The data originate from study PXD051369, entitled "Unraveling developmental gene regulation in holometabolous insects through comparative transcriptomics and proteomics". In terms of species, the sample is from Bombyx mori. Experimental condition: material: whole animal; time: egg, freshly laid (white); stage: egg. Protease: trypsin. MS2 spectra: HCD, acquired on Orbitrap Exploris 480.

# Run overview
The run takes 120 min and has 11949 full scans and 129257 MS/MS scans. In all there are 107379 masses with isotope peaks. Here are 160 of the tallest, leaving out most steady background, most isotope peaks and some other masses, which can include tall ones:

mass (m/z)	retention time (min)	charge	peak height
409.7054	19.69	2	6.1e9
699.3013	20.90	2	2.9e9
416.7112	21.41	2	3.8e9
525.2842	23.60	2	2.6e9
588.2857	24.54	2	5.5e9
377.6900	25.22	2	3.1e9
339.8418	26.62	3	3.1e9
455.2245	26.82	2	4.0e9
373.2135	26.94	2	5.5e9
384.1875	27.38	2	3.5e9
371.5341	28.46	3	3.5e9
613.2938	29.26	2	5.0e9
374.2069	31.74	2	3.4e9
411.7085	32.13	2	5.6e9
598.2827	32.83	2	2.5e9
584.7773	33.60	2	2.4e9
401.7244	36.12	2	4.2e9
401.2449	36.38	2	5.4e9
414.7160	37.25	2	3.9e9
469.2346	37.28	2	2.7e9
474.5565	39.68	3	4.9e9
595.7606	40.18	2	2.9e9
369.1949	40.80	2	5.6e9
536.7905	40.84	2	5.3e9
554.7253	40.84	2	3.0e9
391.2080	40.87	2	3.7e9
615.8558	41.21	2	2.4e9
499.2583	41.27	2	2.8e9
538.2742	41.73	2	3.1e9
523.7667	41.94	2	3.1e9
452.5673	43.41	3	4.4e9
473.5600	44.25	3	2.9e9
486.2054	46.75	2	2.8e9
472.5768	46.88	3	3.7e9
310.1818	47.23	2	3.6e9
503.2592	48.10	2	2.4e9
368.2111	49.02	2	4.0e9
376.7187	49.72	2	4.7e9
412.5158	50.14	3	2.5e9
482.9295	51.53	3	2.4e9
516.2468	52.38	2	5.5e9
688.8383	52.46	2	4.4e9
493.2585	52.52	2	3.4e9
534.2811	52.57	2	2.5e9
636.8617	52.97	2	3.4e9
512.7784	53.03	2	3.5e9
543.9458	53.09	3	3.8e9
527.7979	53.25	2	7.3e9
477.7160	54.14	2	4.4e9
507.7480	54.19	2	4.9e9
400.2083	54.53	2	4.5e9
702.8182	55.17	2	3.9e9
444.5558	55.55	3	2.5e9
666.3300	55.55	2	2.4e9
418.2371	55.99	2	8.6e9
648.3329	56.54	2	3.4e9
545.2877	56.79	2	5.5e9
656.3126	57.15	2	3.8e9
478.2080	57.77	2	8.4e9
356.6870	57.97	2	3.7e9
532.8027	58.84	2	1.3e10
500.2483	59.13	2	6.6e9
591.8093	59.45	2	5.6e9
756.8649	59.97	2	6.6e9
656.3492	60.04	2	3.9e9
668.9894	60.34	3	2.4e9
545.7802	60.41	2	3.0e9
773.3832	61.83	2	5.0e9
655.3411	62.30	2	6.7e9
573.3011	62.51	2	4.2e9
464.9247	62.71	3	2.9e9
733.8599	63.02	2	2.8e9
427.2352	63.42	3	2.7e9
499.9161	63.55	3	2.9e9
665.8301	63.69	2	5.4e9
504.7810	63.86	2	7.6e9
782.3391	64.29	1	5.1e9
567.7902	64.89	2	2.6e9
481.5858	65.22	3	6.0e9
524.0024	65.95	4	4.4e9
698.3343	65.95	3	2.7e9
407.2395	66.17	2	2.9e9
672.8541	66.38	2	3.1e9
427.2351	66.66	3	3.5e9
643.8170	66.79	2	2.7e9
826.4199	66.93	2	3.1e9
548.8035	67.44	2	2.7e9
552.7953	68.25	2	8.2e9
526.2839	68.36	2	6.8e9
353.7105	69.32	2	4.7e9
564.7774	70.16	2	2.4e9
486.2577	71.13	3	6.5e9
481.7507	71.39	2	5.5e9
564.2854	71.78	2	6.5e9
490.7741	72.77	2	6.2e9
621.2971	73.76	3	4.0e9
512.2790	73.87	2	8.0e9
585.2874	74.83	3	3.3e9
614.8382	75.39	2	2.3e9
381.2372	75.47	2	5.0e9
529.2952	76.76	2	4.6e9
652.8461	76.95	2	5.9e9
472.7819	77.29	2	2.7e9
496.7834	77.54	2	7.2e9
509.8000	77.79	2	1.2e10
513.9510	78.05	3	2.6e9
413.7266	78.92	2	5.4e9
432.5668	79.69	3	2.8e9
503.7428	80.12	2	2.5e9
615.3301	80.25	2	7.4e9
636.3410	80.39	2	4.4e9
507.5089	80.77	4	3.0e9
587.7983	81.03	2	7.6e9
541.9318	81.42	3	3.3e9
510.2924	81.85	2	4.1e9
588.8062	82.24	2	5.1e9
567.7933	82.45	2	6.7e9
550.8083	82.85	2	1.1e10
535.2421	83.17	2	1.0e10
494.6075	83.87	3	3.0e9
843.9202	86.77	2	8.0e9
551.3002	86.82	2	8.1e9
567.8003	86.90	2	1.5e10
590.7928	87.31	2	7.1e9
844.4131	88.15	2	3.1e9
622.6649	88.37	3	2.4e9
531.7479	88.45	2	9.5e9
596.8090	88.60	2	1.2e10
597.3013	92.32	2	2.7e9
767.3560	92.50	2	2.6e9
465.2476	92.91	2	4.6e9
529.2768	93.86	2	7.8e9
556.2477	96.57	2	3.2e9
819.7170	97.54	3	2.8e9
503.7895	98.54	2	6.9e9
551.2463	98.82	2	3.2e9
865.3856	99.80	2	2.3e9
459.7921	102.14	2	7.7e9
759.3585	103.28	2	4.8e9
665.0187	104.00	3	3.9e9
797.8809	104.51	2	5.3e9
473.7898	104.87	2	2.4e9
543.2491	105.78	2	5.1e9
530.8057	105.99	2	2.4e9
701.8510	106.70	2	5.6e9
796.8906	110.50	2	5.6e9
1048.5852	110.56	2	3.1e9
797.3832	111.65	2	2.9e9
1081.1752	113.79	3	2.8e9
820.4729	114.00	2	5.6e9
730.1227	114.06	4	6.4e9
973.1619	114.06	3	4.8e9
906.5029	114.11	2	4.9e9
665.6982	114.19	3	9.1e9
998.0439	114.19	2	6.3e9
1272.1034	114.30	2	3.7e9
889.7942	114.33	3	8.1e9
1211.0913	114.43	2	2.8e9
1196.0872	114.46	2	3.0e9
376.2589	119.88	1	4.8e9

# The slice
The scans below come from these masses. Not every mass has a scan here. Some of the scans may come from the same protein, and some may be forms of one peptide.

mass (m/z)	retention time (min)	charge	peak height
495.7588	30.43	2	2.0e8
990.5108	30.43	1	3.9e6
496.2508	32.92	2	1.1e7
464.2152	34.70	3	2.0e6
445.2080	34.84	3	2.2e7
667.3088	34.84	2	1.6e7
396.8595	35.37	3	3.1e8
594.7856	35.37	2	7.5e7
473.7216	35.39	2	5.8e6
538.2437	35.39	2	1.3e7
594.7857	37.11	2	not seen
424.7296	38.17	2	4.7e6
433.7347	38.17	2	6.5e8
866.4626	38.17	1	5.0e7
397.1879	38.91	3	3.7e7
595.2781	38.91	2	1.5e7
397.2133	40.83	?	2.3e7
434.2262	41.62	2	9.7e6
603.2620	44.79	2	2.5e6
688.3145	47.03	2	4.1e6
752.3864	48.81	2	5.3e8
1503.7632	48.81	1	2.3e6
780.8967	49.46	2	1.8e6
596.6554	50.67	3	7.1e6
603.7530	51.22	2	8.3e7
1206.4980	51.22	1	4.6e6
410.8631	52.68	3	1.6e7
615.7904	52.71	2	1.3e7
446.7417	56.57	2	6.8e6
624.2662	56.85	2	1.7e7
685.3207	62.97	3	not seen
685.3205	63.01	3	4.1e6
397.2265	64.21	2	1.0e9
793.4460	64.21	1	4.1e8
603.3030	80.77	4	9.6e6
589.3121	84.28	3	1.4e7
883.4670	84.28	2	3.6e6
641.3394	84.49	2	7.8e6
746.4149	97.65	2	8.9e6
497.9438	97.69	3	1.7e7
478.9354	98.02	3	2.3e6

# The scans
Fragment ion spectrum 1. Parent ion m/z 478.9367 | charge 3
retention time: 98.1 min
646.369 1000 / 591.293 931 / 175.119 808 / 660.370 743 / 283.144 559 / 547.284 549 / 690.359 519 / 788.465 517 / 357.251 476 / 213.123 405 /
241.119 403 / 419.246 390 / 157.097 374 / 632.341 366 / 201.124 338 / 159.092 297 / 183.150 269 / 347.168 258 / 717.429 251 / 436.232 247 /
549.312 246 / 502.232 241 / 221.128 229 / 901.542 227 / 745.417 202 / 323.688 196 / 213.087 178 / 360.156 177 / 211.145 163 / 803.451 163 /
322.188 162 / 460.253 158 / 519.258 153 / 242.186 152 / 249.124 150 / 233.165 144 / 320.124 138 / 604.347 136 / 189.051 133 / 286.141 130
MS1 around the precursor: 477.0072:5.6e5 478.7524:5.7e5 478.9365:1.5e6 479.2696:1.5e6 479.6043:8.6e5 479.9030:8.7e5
First choice: GVETFLKLSLGDR [99%]
Fragment annotation:
ion	m/z
b2	157.097
y1	175.119
b3	286.141
y3	347.168
y4	460.253
y5	547.284
y6	660.370
y7	788.465
y8	901.542

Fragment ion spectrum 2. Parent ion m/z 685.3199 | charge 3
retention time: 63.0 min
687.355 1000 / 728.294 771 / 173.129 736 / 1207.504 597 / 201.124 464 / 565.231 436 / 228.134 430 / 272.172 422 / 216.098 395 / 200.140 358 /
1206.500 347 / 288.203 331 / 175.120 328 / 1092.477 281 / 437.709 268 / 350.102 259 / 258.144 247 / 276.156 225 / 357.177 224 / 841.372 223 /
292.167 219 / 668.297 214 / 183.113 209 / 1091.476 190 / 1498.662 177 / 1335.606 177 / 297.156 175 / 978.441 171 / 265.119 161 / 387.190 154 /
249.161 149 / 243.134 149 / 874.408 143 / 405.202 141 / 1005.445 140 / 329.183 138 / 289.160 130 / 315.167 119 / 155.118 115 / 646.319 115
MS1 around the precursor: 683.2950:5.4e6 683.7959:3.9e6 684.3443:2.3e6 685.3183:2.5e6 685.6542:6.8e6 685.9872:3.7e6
First choice: VTNLEYKN(+0.98)SYIYC(+57.02)EEK [98%]
Fragment annotation:
ion	m/z
a2	173.129
b2-H2O	183.113
b2	201.124
y2-H2O	258.144
y2	276.156
b3-H2O	297.156
b3	315.167
internal TNL	329.183
internal NLE	357.177
y3-H2O	387.190
y3	405.202
y4	565.231
y5	728.294
y6	841.372
y8	1091.476
y9	1206.500

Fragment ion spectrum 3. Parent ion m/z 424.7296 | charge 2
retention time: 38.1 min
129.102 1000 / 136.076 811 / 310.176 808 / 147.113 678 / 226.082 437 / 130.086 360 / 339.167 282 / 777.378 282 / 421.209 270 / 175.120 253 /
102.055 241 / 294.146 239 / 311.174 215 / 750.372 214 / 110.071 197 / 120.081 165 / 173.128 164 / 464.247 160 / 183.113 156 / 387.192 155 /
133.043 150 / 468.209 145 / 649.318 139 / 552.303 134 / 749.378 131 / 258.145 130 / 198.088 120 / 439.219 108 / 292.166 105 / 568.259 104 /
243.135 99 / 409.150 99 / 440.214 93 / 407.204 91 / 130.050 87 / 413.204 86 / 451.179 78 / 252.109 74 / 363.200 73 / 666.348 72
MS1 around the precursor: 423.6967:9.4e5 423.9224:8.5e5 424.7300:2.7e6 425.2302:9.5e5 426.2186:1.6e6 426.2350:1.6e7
First choice: VT(-18.01)NLEYK [90%]
Fragment annotation:
ion	m/z
Imm-E	102.055
y1-H2O	129.102
y1-NH3	130.086
Imm-Y	136.076
y1	147.113
b2	183.113
y2-H2O	292.166
y2	310.176
internal T(-18.01)NL	311.174
y3-H2O	421.209
y3	439.219
internal T(-18.01)NLE	440.214
y4	552.303
y5-NH3	649.318
y5	666.348
y6	749.378

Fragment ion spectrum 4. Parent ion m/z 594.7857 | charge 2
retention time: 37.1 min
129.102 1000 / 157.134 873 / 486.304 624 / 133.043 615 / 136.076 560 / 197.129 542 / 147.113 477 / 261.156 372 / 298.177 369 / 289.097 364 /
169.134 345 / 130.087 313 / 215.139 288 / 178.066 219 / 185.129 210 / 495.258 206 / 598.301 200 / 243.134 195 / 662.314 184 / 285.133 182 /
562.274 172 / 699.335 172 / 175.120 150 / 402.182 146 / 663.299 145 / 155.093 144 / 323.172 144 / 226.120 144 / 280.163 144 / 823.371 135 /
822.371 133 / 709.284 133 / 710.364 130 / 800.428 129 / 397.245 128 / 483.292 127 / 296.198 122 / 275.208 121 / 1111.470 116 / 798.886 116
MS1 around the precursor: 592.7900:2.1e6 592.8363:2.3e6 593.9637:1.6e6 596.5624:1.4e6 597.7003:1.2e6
First choice: LEFHATNDNK [99%]
Fragment annotation:
ion	m/z
y1-H2O	129.102
y1-NH3	130.087
y1	147.113
a2	215.139
b2	243.134
y2	261.156
b5	598.301
y6	662.314

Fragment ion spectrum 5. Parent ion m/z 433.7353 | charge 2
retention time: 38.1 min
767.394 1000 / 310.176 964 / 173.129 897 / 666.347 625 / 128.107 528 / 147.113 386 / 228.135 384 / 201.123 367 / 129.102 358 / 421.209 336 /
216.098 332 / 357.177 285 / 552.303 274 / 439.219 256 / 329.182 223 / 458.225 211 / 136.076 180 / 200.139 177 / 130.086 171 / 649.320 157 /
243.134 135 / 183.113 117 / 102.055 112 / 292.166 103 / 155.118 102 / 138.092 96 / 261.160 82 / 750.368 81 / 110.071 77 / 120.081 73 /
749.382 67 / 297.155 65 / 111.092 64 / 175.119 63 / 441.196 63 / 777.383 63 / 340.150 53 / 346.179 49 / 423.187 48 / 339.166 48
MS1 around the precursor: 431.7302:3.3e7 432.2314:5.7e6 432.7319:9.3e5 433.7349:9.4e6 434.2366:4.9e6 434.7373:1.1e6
Relative to scan 3, the neutral mass is about 18.01 Da heavier. The peaks in common include that scan's y1, y2, y3, y4 and y5. Moved by the same mass: scan 3's b2 to 201.123, y6 to 767.394.
First choice: VTNLEYK [99%]
Fragment annotation:
ion	m/z
Imm-E	102.055
y1-H2O	129.102
y1-NH3	130.086
Imm-Y	136.076
y1	147.113
a2	173.129
b2-H2O	183.113
internal NL-CO	200.139
b2	201.123
internal TN	216.098
internal NL	228.135
internal LE	243.134
y2-H2O	292.166
b3-H2O	297.155
y2	310.176
internal TNL	329.182
internal NLE-H2O	339.166
internal NLE	357.177
y3-H2O	421.209
y3	439.219
internal TNLE	458.225
y4	552.303
y5-NH3	649.320
y5	666.347
y6-H2O	749.382
y6-NH3	750.368
y6	767.394

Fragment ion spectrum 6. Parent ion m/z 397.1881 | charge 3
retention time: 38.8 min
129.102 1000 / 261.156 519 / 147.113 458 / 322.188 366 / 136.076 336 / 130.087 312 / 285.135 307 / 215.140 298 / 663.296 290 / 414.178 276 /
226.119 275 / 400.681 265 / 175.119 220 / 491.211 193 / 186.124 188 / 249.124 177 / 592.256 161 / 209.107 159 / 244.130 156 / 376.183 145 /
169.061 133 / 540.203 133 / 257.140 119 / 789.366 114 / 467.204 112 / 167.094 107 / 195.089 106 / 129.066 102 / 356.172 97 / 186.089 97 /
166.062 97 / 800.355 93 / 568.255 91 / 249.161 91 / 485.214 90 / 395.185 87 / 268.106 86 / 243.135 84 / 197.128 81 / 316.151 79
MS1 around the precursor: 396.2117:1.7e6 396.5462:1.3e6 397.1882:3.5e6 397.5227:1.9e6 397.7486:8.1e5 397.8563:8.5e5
Compared with scan 4, this peptide measures about 0.99 Da heavier. The peaks in common include scan 4's b2, y1 and y2. Shifted by that mass: that scan's y6 to 663.296.
First choice: LEFHATN(+0.98)DNK [98%]
Fragment annotation:
ion	m/z
y1-H2O	129.102
y1-NH3	130.087
y1	147.113
a2	215.140
b2	243.135
y2-NH3	244.130
y2	261.156
internal FHA	356.172
y3	376.183
y7 2+	400.681
internal EFH	414.178
internal EFHA	485.214
y4	491.211
y5	592.256
y6	663.296
y7	800.355

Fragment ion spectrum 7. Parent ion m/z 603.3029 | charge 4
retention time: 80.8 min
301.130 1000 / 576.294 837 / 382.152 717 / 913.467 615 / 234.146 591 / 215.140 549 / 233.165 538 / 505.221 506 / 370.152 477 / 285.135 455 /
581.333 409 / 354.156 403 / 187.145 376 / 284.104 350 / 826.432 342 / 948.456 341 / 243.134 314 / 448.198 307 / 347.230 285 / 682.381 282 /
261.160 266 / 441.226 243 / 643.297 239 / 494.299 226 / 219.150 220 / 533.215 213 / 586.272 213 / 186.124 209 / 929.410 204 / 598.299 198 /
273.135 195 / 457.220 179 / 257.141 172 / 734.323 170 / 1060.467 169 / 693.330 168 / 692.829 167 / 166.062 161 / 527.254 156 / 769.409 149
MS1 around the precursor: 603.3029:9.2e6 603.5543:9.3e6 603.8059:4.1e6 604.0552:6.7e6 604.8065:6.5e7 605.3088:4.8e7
First choice: LEFHATN(+0.98)DNKNVLSGSTSFISK [80%]; alternatively LEFHATNDN(+0.98)KNVLSGSTSFISK [10%]
Fragment annotation for the first candidate:
ion	m/z
a2	215.140
y2	234.146
b2	243.134
y3	347.230
internal FHAT	457.220
y4	494.299
b4	527.254
y5	581.333
b10 2+	586.272
b5	598.299
b11 2+	643.297
y6	682.381
b12 2+	692.829
b12 2+ isotope	693.330
y7	769.409
y8	826.432
y9	913.467
b8	929.410

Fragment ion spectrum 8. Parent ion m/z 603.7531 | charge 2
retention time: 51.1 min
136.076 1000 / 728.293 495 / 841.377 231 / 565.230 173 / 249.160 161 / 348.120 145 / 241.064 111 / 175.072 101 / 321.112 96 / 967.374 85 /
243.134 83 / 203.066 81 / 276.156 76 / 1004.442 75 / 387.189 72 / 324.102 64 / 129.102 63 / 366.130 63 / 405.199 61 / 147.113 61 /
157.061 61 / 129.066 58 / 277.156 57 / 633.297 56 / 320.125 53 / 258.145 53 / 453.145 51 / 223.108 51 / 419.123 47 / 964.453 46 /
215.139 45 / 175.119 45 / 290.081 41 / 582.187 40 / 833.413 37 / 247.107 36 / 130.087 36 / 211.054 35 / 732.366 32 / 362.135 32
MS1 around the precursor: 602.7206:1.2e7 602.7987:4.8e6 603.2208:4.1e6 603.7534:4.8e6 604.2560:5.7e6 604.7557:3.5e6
Compared with scan 2, this peptide measures about 847.45 Da lighter. Shared peaks include scan 2's y2, y3, y4, y5 and y6.
First choice: N(+0.98)SYIYC(+57.02)EEK [98%]
Fragment annotation:
ion	m/z
y1-H2O	129.102
y1-NH3	130.087
Imm-Y	136.076
y1	147.113
a2	175.072
b2	203.066
internal YI-CO	249.160
y2-H2O	258.145
y2	276.156
internal YI	277.156
internal C(+57.02)E	290.081
internal YC(+57.02)	324.102
b3-H2O	348.120
b3	366.130
y3-H2O	387.189
y3	405.199
internal C(+57.02)EE	419.123
internal YC(+57.02)E	453.145
y4	565.230
internal YC(+57.02)EE	582.187
y5	728.293
y6	841.377
y7	1004.442

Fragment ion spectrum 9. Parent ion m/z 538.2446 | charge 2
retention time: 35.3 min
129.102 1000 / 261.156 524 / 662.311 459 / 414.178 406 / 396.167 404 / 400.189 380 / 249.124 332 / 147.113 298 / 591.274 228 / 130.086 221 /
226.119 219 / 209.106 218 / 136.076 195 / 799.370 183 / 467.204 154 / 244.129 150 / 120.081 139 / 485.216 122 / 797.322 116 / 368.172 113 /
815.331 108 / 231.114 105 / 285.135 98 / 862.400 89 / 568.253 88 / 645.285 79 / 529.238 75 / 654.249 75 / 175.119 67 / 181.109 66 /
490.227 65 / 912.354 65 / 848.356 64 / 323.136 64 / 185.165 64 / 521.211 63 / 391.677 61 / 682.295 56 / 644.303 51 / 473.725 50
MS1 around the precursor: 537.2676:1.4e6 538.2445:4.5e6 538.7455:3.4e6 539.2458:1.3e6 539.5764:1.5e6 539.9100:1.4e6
Relative to scan 4, the neutral mass is about 113.08 Da lighter. Shared peaks include scan 4's y1, y2 and y6. Shifted by that mass: scan 4's b5 to 485.216 (b4 here).
First choice: EFHATNDNK [99%]
Fragment annotation:
ion	m/z
Imm-F	120.081
y1-H2O	129.102
y1-NH3	130.086
y1	147.113
internal HA-CO	181.109
internal HA	209.106
y2-NH3	244.129
a2	249.124
y2	261.156
internal FH	285.135
y7-NH3 2+	391.677
b3-H2O	396.167
y7 2+	400.189
b3	414.178
b4-H2O	467.204
y8 2+	473.725
b4	485.216
y4	490.227
precursor-H2O 2+	529.238
b5-H2O	568.253
y5	591.274
y6-H2O	644.303
y6-NH3	645.285
y6	662.311
b6-H2O	682.295
b7-H2O	797.322
y7	799.370
b7	815.331
b8-NH3	912.354

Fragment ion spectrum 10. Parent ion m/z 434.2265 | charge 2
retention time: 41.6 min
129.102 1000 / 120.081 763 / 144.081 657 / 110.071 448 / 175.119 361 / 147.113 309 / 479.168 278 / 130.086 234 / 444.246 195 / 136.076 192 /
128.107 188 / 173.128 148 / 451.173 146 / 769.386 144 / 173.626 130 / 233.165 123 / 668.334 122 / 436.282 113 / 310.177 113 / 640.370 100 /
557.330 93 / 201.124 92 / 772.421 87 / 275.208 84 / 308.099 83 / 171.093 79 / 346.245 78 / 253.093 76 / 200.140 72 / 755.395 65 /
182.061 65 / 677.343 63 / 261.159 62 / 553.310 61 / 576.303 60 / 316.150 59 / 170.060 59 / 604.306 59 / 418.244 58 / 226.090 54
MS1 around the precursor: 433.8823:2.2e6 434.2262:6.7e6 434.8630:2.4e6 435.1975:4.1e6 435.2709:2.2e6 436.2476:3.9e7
First choice: VTN(+0.98)LEYK [50%]; alternatively anything else [50%]
Fragment annotation:
ion	m/z
y1-H2O	129.102
y1-NH3	130.086
Imm-Y	136.076
y1	147.113
a2	173.128
b2	201.124
y2	310.177
b3	316.150

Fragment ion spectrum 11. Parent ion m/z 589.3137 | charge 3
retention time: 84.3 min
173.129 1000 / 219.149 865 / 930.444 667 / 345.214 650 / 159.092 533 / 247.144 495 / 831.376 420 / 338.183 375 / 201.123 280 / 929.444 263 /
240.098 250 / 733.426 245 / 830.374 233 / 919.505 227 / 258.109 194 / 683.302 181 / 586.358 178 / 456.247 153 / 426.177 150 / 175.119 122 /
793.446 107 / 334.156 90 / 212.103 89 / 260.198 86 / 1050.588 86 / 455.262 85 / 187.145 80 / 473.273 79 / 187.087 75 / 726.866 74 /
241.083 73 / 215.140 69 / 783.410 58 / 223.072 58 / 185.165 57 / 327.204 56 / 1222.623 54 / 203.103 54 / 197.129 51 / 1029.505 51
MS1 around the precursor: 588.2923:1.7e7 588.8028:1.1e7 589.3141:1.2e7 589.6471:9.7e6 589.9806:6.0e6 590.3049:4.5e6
First choice: TVLTEGN(+0.98)EKGVETFLK [70%]; alternatively anything else [30%]
Fragment annotation:
ion	m/z
a2	173.129
b2	201.123
y2	260.198
y13 2+	726.866
y14 2+	783.410
y7	793.446
y9	1050.588
y11	1222.623

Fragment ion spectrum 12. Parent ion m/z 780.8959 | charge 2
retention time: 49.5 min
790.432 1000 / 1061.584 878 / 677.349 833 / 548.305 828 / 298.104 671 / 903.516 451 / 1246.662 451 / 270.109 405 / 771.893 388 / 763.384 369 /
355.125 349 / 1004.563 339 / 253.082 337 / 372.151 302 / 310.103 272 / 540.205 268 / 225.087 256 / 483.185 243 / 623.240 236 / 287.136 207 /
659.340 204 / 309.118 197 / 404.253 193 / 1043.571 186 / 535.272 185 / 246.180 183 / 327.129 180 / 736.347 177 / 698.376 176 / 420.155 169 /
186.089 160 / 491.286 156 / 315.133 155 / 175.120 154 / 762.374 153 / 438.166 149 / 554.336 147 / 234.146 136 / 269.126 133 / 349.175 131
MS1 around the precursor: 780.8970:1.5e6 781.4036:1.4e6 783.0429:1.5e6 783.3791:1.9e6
First choice: (+57.02)-QEGQGTIIEGSGTVK [35%]; alternatively QE(+57.02)GQGTIIEGSGTVK [35%]; alternatively anything else [30%]
Fragment annotation for the first candidate:
ion	m/z
b1	186.089
y2	246.180
a2	287.136
b2-NH3	298.104
b2	315.133
b3-NH3	355.125
b3	372.151
y4	404.253
b4-NH3	483.185
y5	491.286
b5-NH3	540.205
y6	548.305
y7-H2O	659.340
y7	677.349
precursor-H2O 2+	771.893
y8	790.432
y9	903.516
y10	1004.563
y11-H2O	1043.571
y11	1061.584
y13	1246.662

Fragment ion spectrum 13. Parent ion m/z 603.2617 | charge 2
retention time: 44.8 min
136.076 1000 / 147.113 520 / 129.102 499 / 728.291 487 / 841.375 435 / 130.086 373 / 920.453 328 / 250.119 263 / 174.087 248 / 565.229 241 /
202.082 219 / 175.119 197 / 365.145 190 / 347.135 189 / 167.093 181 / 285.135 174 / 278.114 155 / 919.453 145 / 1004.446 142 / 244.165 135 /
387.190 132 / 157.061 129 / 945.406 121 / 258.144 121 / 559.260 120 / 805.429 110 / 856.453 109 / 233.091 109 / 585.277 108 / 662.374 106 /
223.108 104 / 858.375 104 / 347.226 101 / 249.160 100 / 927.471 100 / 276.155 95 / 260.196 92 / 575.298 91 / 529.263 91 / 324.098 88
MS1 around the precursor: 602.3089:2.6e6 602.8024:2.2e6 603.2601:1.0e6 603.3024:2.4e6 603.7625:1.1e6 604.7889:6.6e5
Relative to scan 8, the neutral mass is about 0.98 Da lighter. Shared peaks include that scan's y1, y2, y4, y5, y6 and y7. Moved by the same mass: scan 8's b2 to 202.082, b3 to 365.145.
First choice: NSYIYC(+57.02)EEK [99%]
Fragment annotation:
ion	m/z
y1-H2O	129.102
y1-NH3	130.086
Imm-Y	136.076
y1	147.113
a2	174.087
b2	202.082
y2-H2O	258.144
y2	276.155
b3-H2O	347.135
b3	365.145
y3-H2O	387.190
y4	565.229
y5	728.291
y6	841.375
y7	1004.446

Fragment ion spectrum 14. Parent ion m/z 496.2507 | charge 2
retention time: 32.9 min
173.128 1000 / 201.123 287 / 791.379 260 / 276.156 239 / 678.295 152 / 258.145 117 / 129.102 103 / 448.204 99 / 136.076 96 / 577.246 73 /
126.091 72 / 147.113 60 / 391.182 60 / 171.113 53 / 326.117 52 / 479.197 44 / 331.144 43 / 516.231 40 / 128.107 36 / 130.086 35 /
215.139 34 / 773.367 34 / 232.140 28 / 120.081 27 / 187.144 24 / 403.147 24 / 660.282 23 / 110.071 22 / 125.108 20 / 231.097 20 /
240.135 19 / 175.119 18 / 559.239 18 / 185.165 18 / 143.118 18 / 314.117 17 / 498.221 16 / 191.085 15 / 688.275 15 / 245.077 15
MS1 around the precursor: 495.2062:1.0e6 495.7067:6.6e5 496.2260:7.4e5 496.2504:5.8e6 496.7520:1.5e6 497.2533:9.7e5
First choice: TVLTEGN(+0.98)EK [99%]
Fragment annotation:
ion	m/z
y1-H2O	129.102
y1-NH3	130.086
y1	147.113
a2	173.128
internal LT-CO	187.144
b2	201.123
internal LT	215.139
internal TE	231.097
internal N(+0.98)E	245.077
y2-H2O	258.145
y2	276.156
y3	391.182
internal TEGN(+0.98)	403.147
y4	448.204
y5-H2O	559.239
y5	577.246
y6-H2O	660.282
y6	678.295
y7-H2O	773.367
y7	791.379

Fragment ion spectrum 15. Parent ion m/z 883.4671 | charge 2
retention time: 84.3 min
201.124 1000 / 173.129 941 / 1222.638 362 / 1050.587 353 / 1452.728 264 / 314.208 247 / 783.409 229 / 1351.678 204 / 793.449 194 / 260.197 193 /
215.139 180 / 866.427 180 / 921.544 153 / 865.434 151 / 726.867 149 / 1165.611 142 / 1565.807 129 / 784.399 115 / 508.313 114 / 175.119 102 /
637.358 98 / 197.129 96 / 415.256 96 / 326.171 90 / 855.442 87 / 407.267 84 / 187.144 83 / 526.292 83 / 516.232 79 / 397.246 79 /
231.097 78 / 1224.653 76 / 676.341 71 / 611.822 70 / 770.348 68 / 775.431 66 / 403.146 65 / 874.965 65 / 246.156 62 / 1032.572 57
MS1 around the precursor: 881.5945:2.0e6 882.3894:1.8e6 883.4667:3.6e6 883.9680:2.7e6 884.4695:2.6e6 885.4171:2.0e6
Compared with scan 14, the neutral mass is about 774.43 Da heavier. Recurring here: that scan's b2. Shifted by that mass: that scan's y1 to 921.544 (y8 here), y2 to 1050.587 (y9 here), y3 to 1165.611 (y10 here), y4 to 1222.638 (y11 here), y5 to 1351.678 (y12 here).
First choice: TVLTEGN(+0.98)EKGVETFLK [99%]
Fragment annotation:
ion	m/z
a2	173.129
internal LT-CO	187.144
internal LT-H2O	197.129
b2	201.124
internal LT	215.139
internal TE	231.097
y2	260.197
b3	314.208
b4-H2O	397.246
internal TEGN(+0.98)	403.146
y3	407.267
b4	415.256
y4	508.313
b5-H2O	526.292
y11 2+	611.822
y5	637.358
y12 2+	676.341
y13 2+	726.867
y7-H2O	775.431
y14 2+	783.409
y7	793.449
y8	921.544
y9-H2O	1032.572
y9	1050.587
y10	1165.611
y11	1222.638
y12	1351.678
y13	1452.728
y14	1565.807

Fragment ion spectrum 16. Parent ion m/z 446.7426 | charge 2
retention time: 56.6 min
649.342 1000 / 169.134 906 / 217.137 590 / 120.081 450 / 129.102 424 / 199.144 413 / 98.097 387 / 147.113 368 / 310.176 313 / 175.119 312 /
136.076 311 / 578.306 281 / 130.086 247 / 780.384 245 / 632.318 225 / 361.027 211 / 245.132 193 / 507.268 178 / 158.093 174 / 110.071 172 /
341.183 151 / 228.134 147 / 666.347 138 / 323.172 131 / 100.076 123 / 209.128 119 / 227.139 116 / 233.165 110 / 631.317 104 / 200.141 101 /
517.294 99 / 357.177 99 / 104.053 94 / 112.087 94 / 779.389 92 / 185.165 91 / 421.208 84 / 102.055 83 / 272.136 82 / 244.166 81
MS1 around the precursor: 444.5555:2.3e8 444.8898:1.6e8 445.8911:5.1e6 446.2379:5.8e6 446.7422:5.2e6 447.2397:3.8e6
Against scan 5, this peptide measures about 26.01 Da heavier. Shared peaks include that scan's y1, y2 and y5. Moved by the same mass: scan 5's b2 to 227.139.
First choice: (+26.02)-VTNLEYK [90%]
Fragment annotation:
ion	m/z
a1	98.097
Imm-E	102.055
y1-H2O	129.102
y1-NH3	130.086
Imm-Y	136.076
y1	147.113
a2	199.144
b2-H2O	209.128
b2	227.139
y2	310.176
b3-H2O	323.172
b3	341.183
internal NLE	357.177
y3-H2O	421.208
y5	666.347

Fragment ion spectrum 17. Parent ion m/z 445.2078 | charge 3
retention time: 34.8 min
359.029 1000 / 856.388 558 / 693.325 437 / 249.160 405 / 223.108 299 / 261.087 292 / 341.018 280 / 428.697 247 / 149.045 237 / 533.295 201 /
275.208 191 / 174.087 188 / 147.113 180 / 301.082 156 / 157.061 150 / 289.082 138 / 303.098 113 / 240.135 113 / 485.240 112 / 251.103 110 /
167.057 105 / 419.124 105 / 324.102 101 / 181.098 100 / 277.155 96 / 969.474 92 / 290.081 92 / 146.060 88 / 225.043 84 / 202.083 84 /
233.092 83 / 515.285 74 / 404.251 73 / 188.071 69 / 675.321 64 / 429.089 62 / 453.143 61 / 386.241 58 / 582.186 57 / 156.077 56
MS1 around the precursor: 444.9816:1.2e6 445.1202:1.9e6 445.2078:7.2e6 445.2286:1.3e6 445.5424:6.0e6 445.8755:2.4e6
Compared with scan 13, the neutral mass is about 128.09 Da heavier. Shared peaks include that scan's b2 and y1. Shifted by that mass: scan 13's y2 to 404.251 (y3 here), y4 to 693.325 (y5 here), y5 to 856.388 (y6 here), y6 to 969.474 (y7 here).
First choice: NSYIYC(+57.02)EEKK [99%]
Fragment annotation:
ion	m/z
y1	147.113
a2	174.087
b2	202.083
y2	275.208
y3-H2O	386.241
y3	404.251
internal C(+57.02)EE	419.124
y6 2+	428.697
internal YC(+57.02)E	453.143
y7 2+	485.240
y4-H2O	515.285
y4	533.295
internal YC(+57.02)EE	582.186
y5	693.325
y6	856.388
y7	969.474

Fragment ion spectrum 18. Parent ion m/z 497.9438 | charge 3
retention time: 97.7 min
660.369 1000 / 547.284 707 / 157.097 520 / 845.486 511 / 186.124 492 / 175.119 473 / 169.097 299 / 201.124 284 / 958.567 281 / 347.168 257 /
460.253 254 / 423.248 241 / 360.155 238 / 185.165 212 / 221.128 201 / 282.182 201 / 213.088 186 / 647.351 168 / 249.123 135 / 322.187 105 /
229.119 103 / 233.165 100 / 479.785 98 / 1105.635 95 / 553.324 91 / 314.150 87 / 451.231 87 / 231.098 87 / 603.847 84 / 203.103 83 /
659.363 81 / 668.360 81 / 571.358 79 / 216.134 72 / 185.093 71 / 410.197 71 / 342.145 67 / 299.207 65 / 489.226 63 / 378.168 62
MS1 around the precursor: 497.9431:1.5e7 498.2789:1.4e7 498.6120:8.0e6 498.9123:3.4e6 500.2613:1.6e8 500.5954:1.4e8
Relative to scan 1, the neutral mass is about 57.02 Da heavier. Shared peaks include scan 1's b2, y1, y3, y4, y5 and y6. Shifted by that mass: scan 1's y7 to 845.486, y8 to 958.567.
First choice: GVETFLK(+57.02)LSLGDR [90%]
Fragment annotation:
ion	m/z
b2	157.097
y1	175.119
internal LS	201.124
internal ET-CO	203.103
internal ET-H2O	213.088
internal TF-CO	221.128
internal VE	229.119
internal ET	231.098
internal TF	249.123
internal LK(+57.02)	299.207
y3	347.168
internal ETF-H2O	360.155
internal ETF	378.168
y7 2+	423.248
y4	460.253
y8 2+	479.785
y5	547.284
y9 2+	553.324
y10 2+	603.847
b12 2+	659.363
y6	660.369
y11 2+	668.360
y7	845.486
y8	958.567
y9	1105.635

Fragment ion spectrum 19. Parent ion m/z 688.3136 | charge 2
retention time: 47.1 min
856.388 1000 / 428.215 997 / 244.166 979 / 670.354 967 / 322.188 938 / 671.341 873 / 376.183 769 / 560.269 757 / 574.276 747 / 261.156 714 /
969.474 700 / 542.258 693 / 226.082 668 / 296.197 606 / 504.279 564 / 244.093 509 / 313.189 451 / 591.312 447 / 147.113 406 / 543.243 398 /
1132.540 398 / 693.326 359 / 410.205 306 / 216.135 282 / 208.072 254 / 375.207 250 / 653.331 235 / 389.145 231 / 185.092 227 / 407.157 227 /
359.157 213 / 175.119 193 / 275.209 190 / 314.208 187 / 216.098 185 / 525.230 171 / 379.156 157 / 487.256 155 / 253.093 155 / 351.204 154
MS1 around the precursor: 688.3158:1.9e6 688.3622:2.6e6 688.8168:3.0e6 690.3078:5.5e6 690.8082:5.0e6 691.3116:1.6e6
Compared with scan 17, the neutral mass is about 42.01 Da heavier. The peaks in common include scan 17's y1, y2, y5, y6 and y7. Moved by the same mass: that scan's b2 to 244.093.
First choice: (+42.01)-NSYIYC(+57.02)EEKK [80%]; alternatively anything else [20%]
Fragment annotation:
ion	m/z
y1	147.113
a2	216.098
b2-H2O	226.082
b2	244.093
y2	275.209
b3-H2O	389.145
b3	407.157
y5	693.326
y6	856.388
y7	969.474
y8	1132.540

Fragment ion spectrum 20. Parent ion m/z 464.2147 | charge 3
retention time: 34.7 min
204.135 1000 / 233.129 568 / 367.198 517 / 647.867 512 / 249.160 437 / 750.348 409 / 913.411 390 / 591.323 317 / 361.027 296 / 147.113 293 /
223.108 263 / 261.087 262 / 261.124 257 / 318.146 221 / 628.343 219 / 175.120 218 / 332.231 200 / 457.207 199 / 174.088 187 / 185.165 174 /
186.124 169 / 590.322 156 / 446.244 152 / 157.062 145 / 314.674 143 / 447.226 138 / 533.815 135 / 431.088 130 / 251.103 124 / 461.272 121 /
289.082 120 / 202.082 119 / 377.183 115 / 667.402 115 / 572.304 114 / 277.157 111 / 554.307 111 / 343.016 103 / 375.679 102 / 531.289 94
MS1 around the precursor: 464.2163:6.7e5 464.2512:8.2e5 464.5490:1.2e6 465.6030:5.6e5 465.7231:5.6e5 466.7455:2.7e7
Against scan 17, the neutral mass is about 57.02 Da heavier. Recurring here: scan 17's b2 and y1. Shifted by that mass: that scan's y2 to 332.231, y3 to 461.272, y4 to 590.322, y5 to 750.348, y6 to 913.411.
First choice: NSYIYC(+57.02)EEK(+57.02)K [55%]; alternatively NSYIYC(+57.02)EEKK(+57.02) [20%]; alternatively anything else [25%]
Fragment annotation for the first candidate:
ion	m/z
y1	147.113
a2	174.088
b2	202.082
y2	332.231
y5 2+	375.679
y6 2+	457.207
y3	461.272
y4-H2O	572.304
y4	590.322
y5	750.348
y6	913.411

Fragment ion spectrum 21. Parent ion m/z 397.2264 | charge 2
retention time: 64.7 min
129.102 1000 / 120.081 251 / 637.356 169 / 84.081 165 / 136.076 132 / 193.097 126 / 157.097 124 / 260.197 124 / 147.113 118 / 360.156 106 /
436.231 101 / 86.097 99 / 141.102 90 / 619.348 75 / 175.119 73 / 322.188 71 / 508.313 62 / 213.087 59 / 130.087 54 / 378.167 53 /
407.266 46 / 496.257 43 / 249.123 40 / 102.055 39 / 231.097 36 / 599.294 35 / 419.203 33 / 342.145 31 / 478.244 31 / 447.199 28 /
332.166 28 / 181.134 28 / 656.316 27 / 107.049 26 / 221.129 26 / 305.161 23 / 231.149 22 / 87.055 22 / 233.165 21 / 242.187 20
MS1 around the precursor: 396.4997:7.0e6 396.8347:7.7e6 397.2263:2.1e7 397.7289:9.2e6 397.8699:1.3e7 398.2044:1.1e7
Relative to scan 1, this peptide measures about 641.35 Da lighter. Shared peaks include that scan's b2. Shifted by that mass: scan 1's y7 to 147.113 (y1 here), y8 to 260.197 (y2 here).
First choice: GVETFLK [90%]
Fragment annotation:
ion	m/z
Imm-K-NH3	84.081
Imm-L/I	86.097
Imm-E	102.055
Imm-F	120.081
a2	129.102
y1-NH3	130.087
y1	147.113
b2	157.097
internal ET-H2O	213.087
internal TF-CO	221.129
internal ET	231.097
y2-H2O	242.187
internal TF	249.123
y2	260.197
internal ETF-H2O	360.156
internal ETF	378.167
y3	407.266
y4	508.313
y5-H2O	619.348
y5	637.356

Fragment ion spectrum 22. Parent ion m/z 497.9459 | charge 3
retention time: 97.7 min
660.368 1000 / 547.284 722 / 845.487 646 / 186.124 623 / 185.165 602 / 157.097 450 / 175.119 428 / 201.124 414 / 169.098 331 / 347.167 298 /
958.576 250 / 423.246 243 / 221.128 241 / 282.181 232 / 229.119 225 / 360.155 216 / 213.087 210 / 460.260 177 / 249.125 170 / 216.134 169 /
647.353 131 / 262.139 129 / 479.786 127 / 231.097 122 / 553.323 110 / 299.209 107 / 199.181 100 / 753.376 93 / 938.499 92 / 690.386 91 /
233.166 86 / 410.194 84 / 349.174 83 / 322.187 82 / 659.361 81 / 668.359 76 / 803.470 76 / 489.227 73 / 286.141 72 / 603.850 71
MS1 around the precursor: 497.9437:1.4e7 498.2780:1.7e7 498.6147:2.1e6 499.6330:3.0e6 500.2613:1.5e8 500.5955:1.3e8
The same precursor as scan 18 and at about the same time. Recurring here: that scan's y6, y7, y7 2+, y8, y8 2+, y9 2+, y10 2+ and y11 2+.
First choice: GVETFLK(+57.02)LSLGDR [90%]
Fragment annotation:
ion	m/z
b2	157.097
y1	175.119
internal LS	201.124
internal ET-H2O	213.087
internal TF-CO	221.128
internal VE	229.119
internal ET	231.097
internal TF	249.125
b3	286.141
internal LK(+57.02)	299.209
y3	347.167
y7 2+	423.246
y4	460.260
y8 2+	479.786
y5	547.284
y9 2+	553.323
y10 2+	603.850
b12 2+	659.361
y6	660.368
y11 2+	668.359
y7	845.487
y8	958.576

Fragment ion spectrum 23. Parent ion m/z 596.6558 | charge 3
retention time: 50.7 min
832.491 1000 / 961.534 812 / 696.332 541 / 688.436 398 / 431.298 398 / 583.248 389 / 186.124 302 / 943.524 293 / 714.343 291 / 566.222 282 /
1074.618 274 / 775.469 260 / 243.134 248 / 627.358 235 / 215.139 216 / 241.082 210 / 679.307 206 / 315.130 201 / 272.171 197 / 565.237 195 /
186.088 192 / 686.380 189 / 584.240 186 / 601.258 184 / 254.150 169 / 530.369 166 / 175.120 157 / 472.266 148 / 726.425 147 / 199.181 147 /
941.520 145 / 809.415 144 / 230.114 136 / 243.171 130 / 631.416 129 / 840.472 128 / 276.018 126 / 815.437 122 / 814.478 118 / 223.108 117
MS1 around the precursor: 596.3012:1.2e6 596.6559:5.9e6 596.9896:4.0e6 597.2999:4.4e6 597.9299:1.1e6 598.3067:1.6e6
First choice: QEGQGTIIEGSGTVK(+57.02)VK [65%]; alternatively QEGQGTIIEGSGTVKVK(+57.02) [5%]; alternatively anything else [30%]
Fragment annotation for the first candidate:
ion	m/z
internal GQ	186.088
internal TI	215.139
a2	230.114
b2-NH3	241.082
internal IE	243.134
b3	315.130
y3	431.298
y9-H2O 2+	472.266
y4	530.369
b6-H2O	583.248
b6	601.258
y5	631.416
y6	688.436
b7-H2O	696.332
b7	714.343
y7	775.469
b8-H2O	809.415
y8-H2O	814.478
y8	832.491
y9-H2O	943.524
y9	961.534
y10	1074.618

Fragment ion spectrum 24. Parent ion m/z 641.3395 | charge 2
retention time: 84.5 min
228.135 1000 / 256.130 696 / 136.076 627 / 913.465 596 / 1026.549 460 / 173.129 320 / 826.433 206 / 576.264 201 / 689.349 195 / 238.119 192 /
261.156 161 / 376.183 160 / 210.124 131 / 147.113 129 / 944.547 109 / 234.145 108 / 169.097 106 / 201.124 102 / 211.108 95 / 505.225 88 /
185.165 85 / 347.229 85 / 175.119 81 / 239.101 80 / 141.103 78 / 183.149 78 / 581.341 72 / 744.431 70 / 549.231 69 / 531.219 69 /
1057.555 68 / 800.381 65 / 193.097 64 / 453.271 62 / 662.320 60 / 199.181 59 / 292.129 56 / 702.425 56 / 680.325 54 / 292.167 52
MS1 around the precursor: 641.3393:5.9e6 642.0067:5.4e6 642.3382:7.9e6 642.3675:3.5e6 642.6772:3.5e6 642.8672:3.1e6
First choice: (+42.01)-NVLSGSTSFISK [60%]; alternatively anything else [40%]
Fragment annotation:
ion	m/z
y1	147.113
internal LS-CO	173.129
internal LS	201.124
a2	228.135
y2	234.145
b2-H2O	238.119
b2-NH3	239.101
b2	256.130
y3	347.229
y8	826.433
y9	913.465
y10	1026.549

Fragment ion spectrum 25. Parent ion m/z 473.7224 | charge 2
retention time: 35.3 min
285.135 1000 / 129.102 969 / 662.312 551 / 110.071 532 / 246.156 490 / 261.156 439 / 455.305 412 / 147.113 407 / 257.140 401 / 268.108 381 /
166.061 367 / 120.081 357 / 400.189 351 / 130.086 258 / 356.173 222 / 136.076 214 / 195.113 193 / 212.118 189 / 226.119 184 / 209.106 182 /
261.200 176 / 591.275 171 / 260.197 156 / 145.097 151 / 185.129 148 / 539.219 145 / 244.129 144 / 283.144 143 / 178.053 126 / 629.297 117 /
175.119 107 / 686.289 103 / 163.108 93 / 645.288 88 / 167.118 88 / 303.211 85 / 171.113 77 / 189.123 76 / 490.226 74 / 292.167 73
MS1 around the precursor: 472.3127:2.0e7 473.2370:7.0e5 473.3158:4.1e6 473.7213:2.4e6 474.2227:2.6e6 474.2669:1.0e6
Compared with scan 9, this peptide measures about 129.04 Da lighter. The two peak together, so the shorter may have broken off the longer in the ion source. Shared peaks include that scan's y1, y2, y4, y5, y6 and y7 2+. Moved by the same mass: scan 9's b3 to 285.135 (b2 here), b4 to 356.173 (b3 here), b7 to 686.289 (b6 here).
First choice: FHATNDNK [99%]
Fragment annotation:
ion	m/z
Imm-H	110.071
Imm-F	120.081
y1-H2O	129.102
y1-NH3	130.086
y1	147.113
internal HA	209.106
y2-NH3	244.129
a2	257.140
y2	261.156
b2	285.135
b3	356.173
y7 2+	400.189
y4	490.226
y5	591.275
y6-NH3	645.288
y6	662.312
b6	686.289

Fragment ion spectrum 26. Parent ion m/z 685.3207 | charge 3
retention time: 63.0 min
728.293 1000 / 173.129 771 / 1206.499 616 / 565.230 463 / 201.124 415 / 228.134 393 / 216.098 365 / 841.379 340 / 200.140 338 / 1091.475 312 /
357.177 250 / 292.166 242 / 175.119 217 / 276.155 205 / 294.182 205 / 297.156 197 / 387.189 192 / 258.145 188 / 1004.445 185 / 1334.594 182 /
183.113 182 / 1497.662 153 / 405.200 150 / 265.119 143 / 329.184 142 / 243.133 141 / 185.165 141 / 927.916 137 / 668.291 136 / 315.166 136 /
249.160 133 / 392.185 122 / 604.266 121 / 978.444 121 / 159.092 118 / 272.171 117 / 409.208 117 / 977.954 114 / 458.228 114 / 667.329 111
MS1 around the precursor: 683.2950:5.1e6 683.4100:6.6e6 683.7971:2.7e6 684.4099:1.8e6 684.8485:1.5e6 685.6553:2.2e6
The same precursor as scan 2 and at about the same time. Shared peaks include scan 2's b3, y2, y3, y4, y5, y6, y8 and y9.
First choice: VTNLEYKN(+0.98)SYIYC(+57.02)EEK [99%]
Fragment annotation:
ion	m/z
a2	173.129
b2-H2O	183.113
internal NL-CO	200.140
b2	201.124
internal TN	216.098
internal NL	228.134
internal LE	243.133
y2-H2O	258.145
y2	276.155
internal YK	292.166
b3-H2O	297.156
b3	315.166
internal TNL	329.184
internal NLE	357.177
y3-H2O	387.189
y3	405.200
internal TNLE	458.228
y4	565.230
y5	728.293
y6	841.379
y15 2+	977.954
y7	1004.445
y8	1091.475
y9	1206.499
y10	1334.594
y11	1497.662

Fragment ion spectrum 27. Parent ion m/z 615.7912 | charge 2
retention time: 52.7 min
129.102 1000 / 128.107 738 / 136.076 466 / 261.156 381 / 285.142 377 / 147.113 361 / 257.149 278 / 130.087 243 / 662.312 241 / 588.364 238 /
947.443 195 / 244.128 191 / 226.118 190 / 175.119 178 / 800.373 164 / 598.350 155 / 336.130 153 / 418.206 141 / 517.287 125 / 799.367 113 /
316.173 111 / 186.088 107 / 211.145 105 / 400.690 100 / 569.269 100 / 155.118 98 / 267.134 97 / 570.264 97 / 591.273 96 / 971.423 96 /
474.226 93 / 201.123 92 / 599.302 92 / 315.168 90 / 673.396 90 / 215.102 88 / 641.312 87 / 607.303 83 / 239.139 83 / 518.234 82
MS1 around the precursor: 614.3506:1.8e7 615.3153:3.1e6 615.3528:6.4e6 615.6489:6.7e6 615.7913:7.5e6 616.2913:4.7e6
Against scan 4, the neutral mass is about 42.01 Da heavier. Recurring here: scan 4's y1, y2 and y6. Moved by the same mass: that scan's b2 to 285.142.
First choice: (+42.01)-LEFHATNDNK [90%]
Fragment annotation:
ion	m/z
a1	128.107
y1-H2O	129.102
y1-NH3	130.087
y1	147.113
y2-NH3	244.128
a2	257.149
y2	261.156
b2-H2O	267.134
b2	285.142
b4	569.269
y5	591.273
y6	662.312
y7	799.367

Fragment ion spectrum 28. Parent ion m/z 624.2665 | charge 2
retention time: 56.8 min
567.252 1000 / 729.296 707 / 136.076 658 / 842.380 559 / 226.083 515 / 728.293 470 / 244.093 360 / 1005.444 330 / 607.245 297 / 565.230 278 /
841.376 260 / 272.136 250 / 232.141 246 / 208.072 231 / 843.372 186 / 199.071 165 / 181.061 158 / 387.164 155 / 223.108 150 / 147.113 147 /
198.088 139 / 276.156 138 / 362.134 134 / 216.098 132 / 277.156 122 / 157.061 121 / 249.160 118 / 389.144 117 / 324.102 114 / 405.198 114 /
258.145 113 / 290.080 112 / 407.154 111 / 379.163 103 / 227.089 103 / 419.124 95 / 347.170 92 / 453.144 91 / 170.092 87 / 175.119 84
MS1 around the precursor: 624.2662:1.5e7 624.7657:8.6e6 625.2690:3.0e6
Against scan 13, this peptide measures about 42.01 Da heavier. The peaks in common include that scan's y1, y2, y4, y5 and y6. Shifted by that mass: that scan's b2 to 244.093, b3 to 407.154.
First choice: (+42.01)-NSYIYC(+57.02)EEK [90%]
Fragment annotation:
ion	m/z
Imm-Y	136.076
y1	147.113
b1	157.061
a2	216.098
b2-H2O	226.083
b2	244.093
y2-H2O	258.145
y2	276.156
a3	379.163
b3-H2O	389.144
y3	405.198
b3	407.154
internal C(+57.02)EE	419.124
internal YC(+57.02)E	453.144
y4	565.230
y5	728.293
y6	841.376

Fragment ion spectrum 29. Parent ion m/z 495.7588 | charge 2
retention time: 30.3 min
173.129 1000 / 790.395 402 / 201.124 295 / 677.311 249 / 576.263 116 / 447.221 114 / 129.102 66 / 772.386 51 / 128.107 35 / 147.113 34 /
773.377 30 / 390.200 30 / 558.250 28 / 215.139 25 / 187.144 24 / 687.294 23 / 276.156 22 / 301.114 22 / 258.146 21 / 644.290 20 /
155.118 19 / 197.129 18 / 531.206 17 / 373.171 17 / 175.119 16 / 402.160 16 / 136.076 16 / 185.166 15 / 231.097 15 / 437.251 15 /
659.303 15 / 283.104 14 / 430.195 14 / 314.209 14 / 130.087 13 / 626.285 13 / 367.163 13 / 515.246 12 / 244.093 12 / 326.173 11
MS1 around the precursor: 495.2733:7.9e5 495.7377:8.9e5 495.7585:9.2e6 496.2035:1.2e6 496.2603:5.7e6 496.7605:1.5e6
Compared with scan 14, this peptide measures about 0.98 Da lighter. Shared peaks include that scan's b2, y1 and y2. Moved by the same mass: that scan's y3 to 390.200, y4 to 447.221, y5 to 576.263, y6 to 677.311, y7 to 790.395.
First choice: TVLTEGNEK [99%]
Fragment annotation:
ion	m/z
y1-H2O	129.102
y1-NH3	130.087
y1	147.113
a2	173.129
internal LT-CO	187.144
internal LT-H2O	197.129
b2	201.124
internal LT	215.139
internal TE	231.097
internal NE	244.093
y2-H2O	258.146
y2	276.156
internal EGN-H2O	283.104
internal EGN	301.114
b3	314.209
y3-NH3	373.171
y3	390.200
internal TEGN	402.160
y4-NH3	430.195
y4	447.221
y5-H2O	558.250
y5	576.263
y6-H2O	659.303
y6	677.311
y7-H2O	772.386
y7	790.395

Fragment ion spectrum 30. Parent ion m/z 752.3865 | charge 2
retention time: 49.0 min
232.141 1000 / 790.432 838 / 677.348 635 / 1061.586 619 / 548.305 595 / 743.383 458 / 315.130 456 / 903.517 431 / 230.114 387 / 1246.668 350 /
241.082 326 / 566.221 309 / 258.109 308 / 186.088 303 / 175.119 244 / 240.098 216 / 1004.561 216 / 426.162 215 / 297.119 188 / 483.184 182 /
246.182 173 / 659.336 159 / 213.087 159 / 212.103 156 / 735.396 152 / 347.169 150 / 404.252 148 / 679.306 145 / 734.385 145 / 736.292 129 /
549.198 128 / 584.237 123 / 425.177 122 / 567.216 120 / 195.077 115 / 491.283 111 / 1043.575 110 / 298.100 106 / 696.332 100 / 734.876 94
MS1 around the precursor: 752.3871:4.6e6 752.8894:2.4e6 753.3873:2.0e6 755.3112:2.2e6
First choice: QEGQGTIIEGSGTVK [99%]
Fragment annotation:
ion	m/z
internal GQ	186.088
a2	230.114
b2-H2O	240.098
b2-NH3	241.082
y2	246.182
b2	258.109
b3-H2O	297.119
b3	315.130
y4	404.252
b4-H2O	425.177
b4-NH3	426.162
b5-NH3	483.184
y5	491.283
y6	548.305
b6-NH3	584.237
y7-H2O	659.336
y7	677.348
b7-H2O	696.332
precursor-H2O 2+	743.383
y8	790.432
y9	903.517
y10	1004.561
y11-H2O	1043.575
y11	1061.586
y13	1246.668

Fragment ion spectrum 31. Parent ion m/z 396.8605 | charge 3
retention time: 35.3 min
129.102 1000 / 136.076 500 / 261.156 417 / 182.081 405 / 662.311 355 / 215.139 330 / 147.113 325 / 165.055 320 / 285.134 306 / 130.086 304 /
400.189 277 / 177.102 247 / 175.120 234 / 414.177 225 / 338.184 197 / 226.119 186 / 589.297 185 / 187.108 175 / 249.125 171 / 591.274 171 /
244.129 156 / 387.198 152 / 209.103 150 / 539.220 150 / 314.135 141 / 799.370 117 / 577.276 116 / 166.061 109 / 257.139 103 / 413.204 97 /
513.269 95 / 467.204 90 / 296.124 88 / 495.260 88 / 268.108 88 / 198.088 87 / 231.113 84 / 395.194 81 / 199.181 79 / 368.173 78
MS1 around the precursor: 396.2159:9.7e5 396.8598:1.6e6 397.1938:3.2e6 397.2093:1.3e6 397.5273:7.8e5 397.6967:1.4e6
The same neutral mass as scan 4, at another charge, but 2 min earlier. Shared peaks include that scan's y1, y2 and y6.
First choice: LEFHATNDNK [99%]
Fragment annotation:
ion	m/z
y1-H2O	129.102
y1-NH3	130.086
y1	147.113
a2	215.139
y2-NH3	244.129
y2	261.156
y7 2+	400.189
internal EFH	414.177
y5	591.274
y6	662.311
y7	799.370

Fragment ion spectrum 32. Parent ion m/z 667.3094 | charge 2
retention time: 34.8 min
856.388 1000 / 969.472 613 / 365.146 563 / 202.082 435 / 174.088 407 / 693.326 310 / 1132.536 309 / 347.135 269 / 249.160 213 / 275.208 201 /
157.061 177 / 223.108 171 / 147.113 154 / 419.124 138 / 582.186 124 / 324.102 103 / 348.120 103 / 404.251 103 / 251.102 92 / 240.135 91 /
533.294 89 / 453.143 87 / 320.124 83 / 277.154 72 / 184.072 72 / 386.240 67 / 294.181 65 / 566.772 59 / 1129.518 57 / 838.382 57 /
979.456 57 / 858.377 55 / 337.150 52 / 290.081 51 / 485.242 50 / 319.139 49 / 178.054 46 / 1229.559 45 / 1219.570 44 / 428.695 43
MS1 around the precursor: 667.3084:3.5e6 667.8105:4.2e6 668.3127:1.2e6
Same neutral mass as scan 17, in a different charge state and at about the same time. Recurring here: scan 17's y2, y3, y4, y5, y6, y6 2+, y7 and y7 2+.
First choice: NSYIYC(+57.02)EEKK [99%]
Fragment annotation:
ion	m/z
y1	147.113
a2	174.088
b2-H2O	184.072
b2	202.082
internal SY-CO	223.108
internal YI-CO	249.160
internal SY	251.102
y2	275.208
internal YI	277.154
internal C(+57.02)E	290.081
internal YC(+57.02)	324.102
a3	337.150
b3-H2O	347.135
b3-NH3	348.120
b3	365.146
y3-H2O	386.240
y3	404.251
internal C(+57.02)EE	419.124
y6 2+	428.695
internal YC(+57.02)E	453.143
y7 2+	485.242
y4	533.294
y8 2+	566.772
internal YC(+57.02)EE	582.186
y5	693.326
y6-H2O	838.382
y6	856.388
y7	969.472
y8	1132.536
y9	1219.570

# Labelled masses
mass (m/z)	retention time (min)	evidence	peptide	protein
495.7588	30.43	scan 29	TVLTEGNEK	I
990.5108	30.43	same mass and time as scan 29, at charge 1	TVLTEGNEK	I
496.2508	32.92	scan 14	TVLTEGN(+0.98)EK	I
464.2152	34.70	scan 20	NSYIYC(+57.02)EEK(+57.02)K (uncertain)	I, if the peptide is right
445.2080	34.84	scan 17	NSYIYC(+57.02)EEKK	I
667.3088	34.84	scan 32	NSYIYC(+57.02)EEKK	I
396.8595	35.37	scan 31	LEFHATNDNK	I
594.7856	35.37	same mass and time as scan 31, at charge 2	LEFHATNDNK	I
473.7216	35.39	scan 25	FHATNDNK	I
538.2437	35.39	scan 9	EFHATNDNK	I
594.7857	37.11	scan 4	LEFHATNDNK	I
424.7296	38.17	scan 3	VT(-18.01)NLEYK	I
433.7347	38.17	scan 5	VTNLEYK	I
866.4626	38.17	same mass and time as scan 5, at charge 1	VTNLEYK	I
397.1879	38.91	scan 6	LEFHATN(+0.98)DNK	I
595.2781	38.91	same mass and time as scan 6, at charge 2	LEFHATN(+0.98)DNK	I
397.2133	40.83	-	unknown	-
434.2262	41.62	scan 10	VTN(+0.98)LEYK (only a guess)	I, if the peptide is right
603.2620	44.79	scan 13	NSYIYC(+57.02)EEK	I
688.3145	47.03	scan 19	(+42.01)-NSYIYC(+57.02)EEKK (uncertain)	I, if the peptide is right
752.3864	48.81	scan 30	QEGQGTIIEGSGTVK	I
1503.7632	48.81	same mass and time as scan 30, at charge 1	QEGQGTIIEGSGTVK	I
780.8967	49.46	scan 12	(+57.02)-QEGQGTIIEGSGTVK (only a guess)	I, if the peptide is right
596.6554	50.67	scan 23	QEGQGTIIEGSGTVK(+57.02)VK (uncertain)	I, if the peptide is right
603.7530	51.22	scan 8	N(+0.98)SYIYC(+57.02)EEK	I
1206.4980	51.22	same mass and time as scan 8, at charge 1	N(+0.98)SYIYC(+57.02)EEK	I
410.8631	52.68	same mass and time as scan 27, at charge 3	(+42.01)-LEFHATNDNK	I
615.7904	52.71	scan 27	(+42.01)-LEFHATNDNK	I
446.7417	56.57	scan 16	(+26.02)-VTNLEYK	I
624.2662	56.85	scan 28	(+42.01)-NSYIYC(+57.02)EEK	I
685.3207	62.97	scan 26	VTNLEYKN(+0.98)SYIYC(+57.02)EEK	I
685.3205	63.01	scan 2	VTNLEYKN(+0.98)SYIYC(+57.02)EEK	I
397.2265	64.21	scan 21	GVETFLK	I
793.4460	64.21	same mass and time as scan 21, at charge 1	GVETFLK	I
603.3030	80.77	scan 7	LEFHATN(+0.98)DNKNVLSGSTSFISK (site uncertain)	I
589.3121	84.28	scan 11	TVLTEGN(+0.98)EKGVETFLK (uncertain)	I, if the peptide is right
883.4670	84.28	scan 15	TVLTEGN(+0.98)EKGVETFLK	I
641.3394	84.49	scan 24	(+42.01)-NVLSGSTSFISK (uncertain)	I, if the peptide is right
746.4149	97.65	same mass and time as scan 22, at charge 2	GVETFLK(+57.02)LSLGDR	I
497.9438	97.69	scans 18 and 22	GVETFLK(+57.02)LSLGDR	I
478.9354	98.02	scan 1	GVETFLKLSLGDR	I

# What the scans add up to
- Scans 1, 2, 3, 4, 5, 6, 7, 8, 9, 13, 14, 15, 16, 17, 18, 21, 22, 25, 26, 27, 28, 29, 30, 31 and 32: 13 peptides of Apolipophorin protein (I, G1UIS8). These scans cover residues 1966-2002, 2017-2038 and 2046-2062 of its 3317 residues. Scans 10, 11, 12, 19, 20, 23 and 24 may belong here too.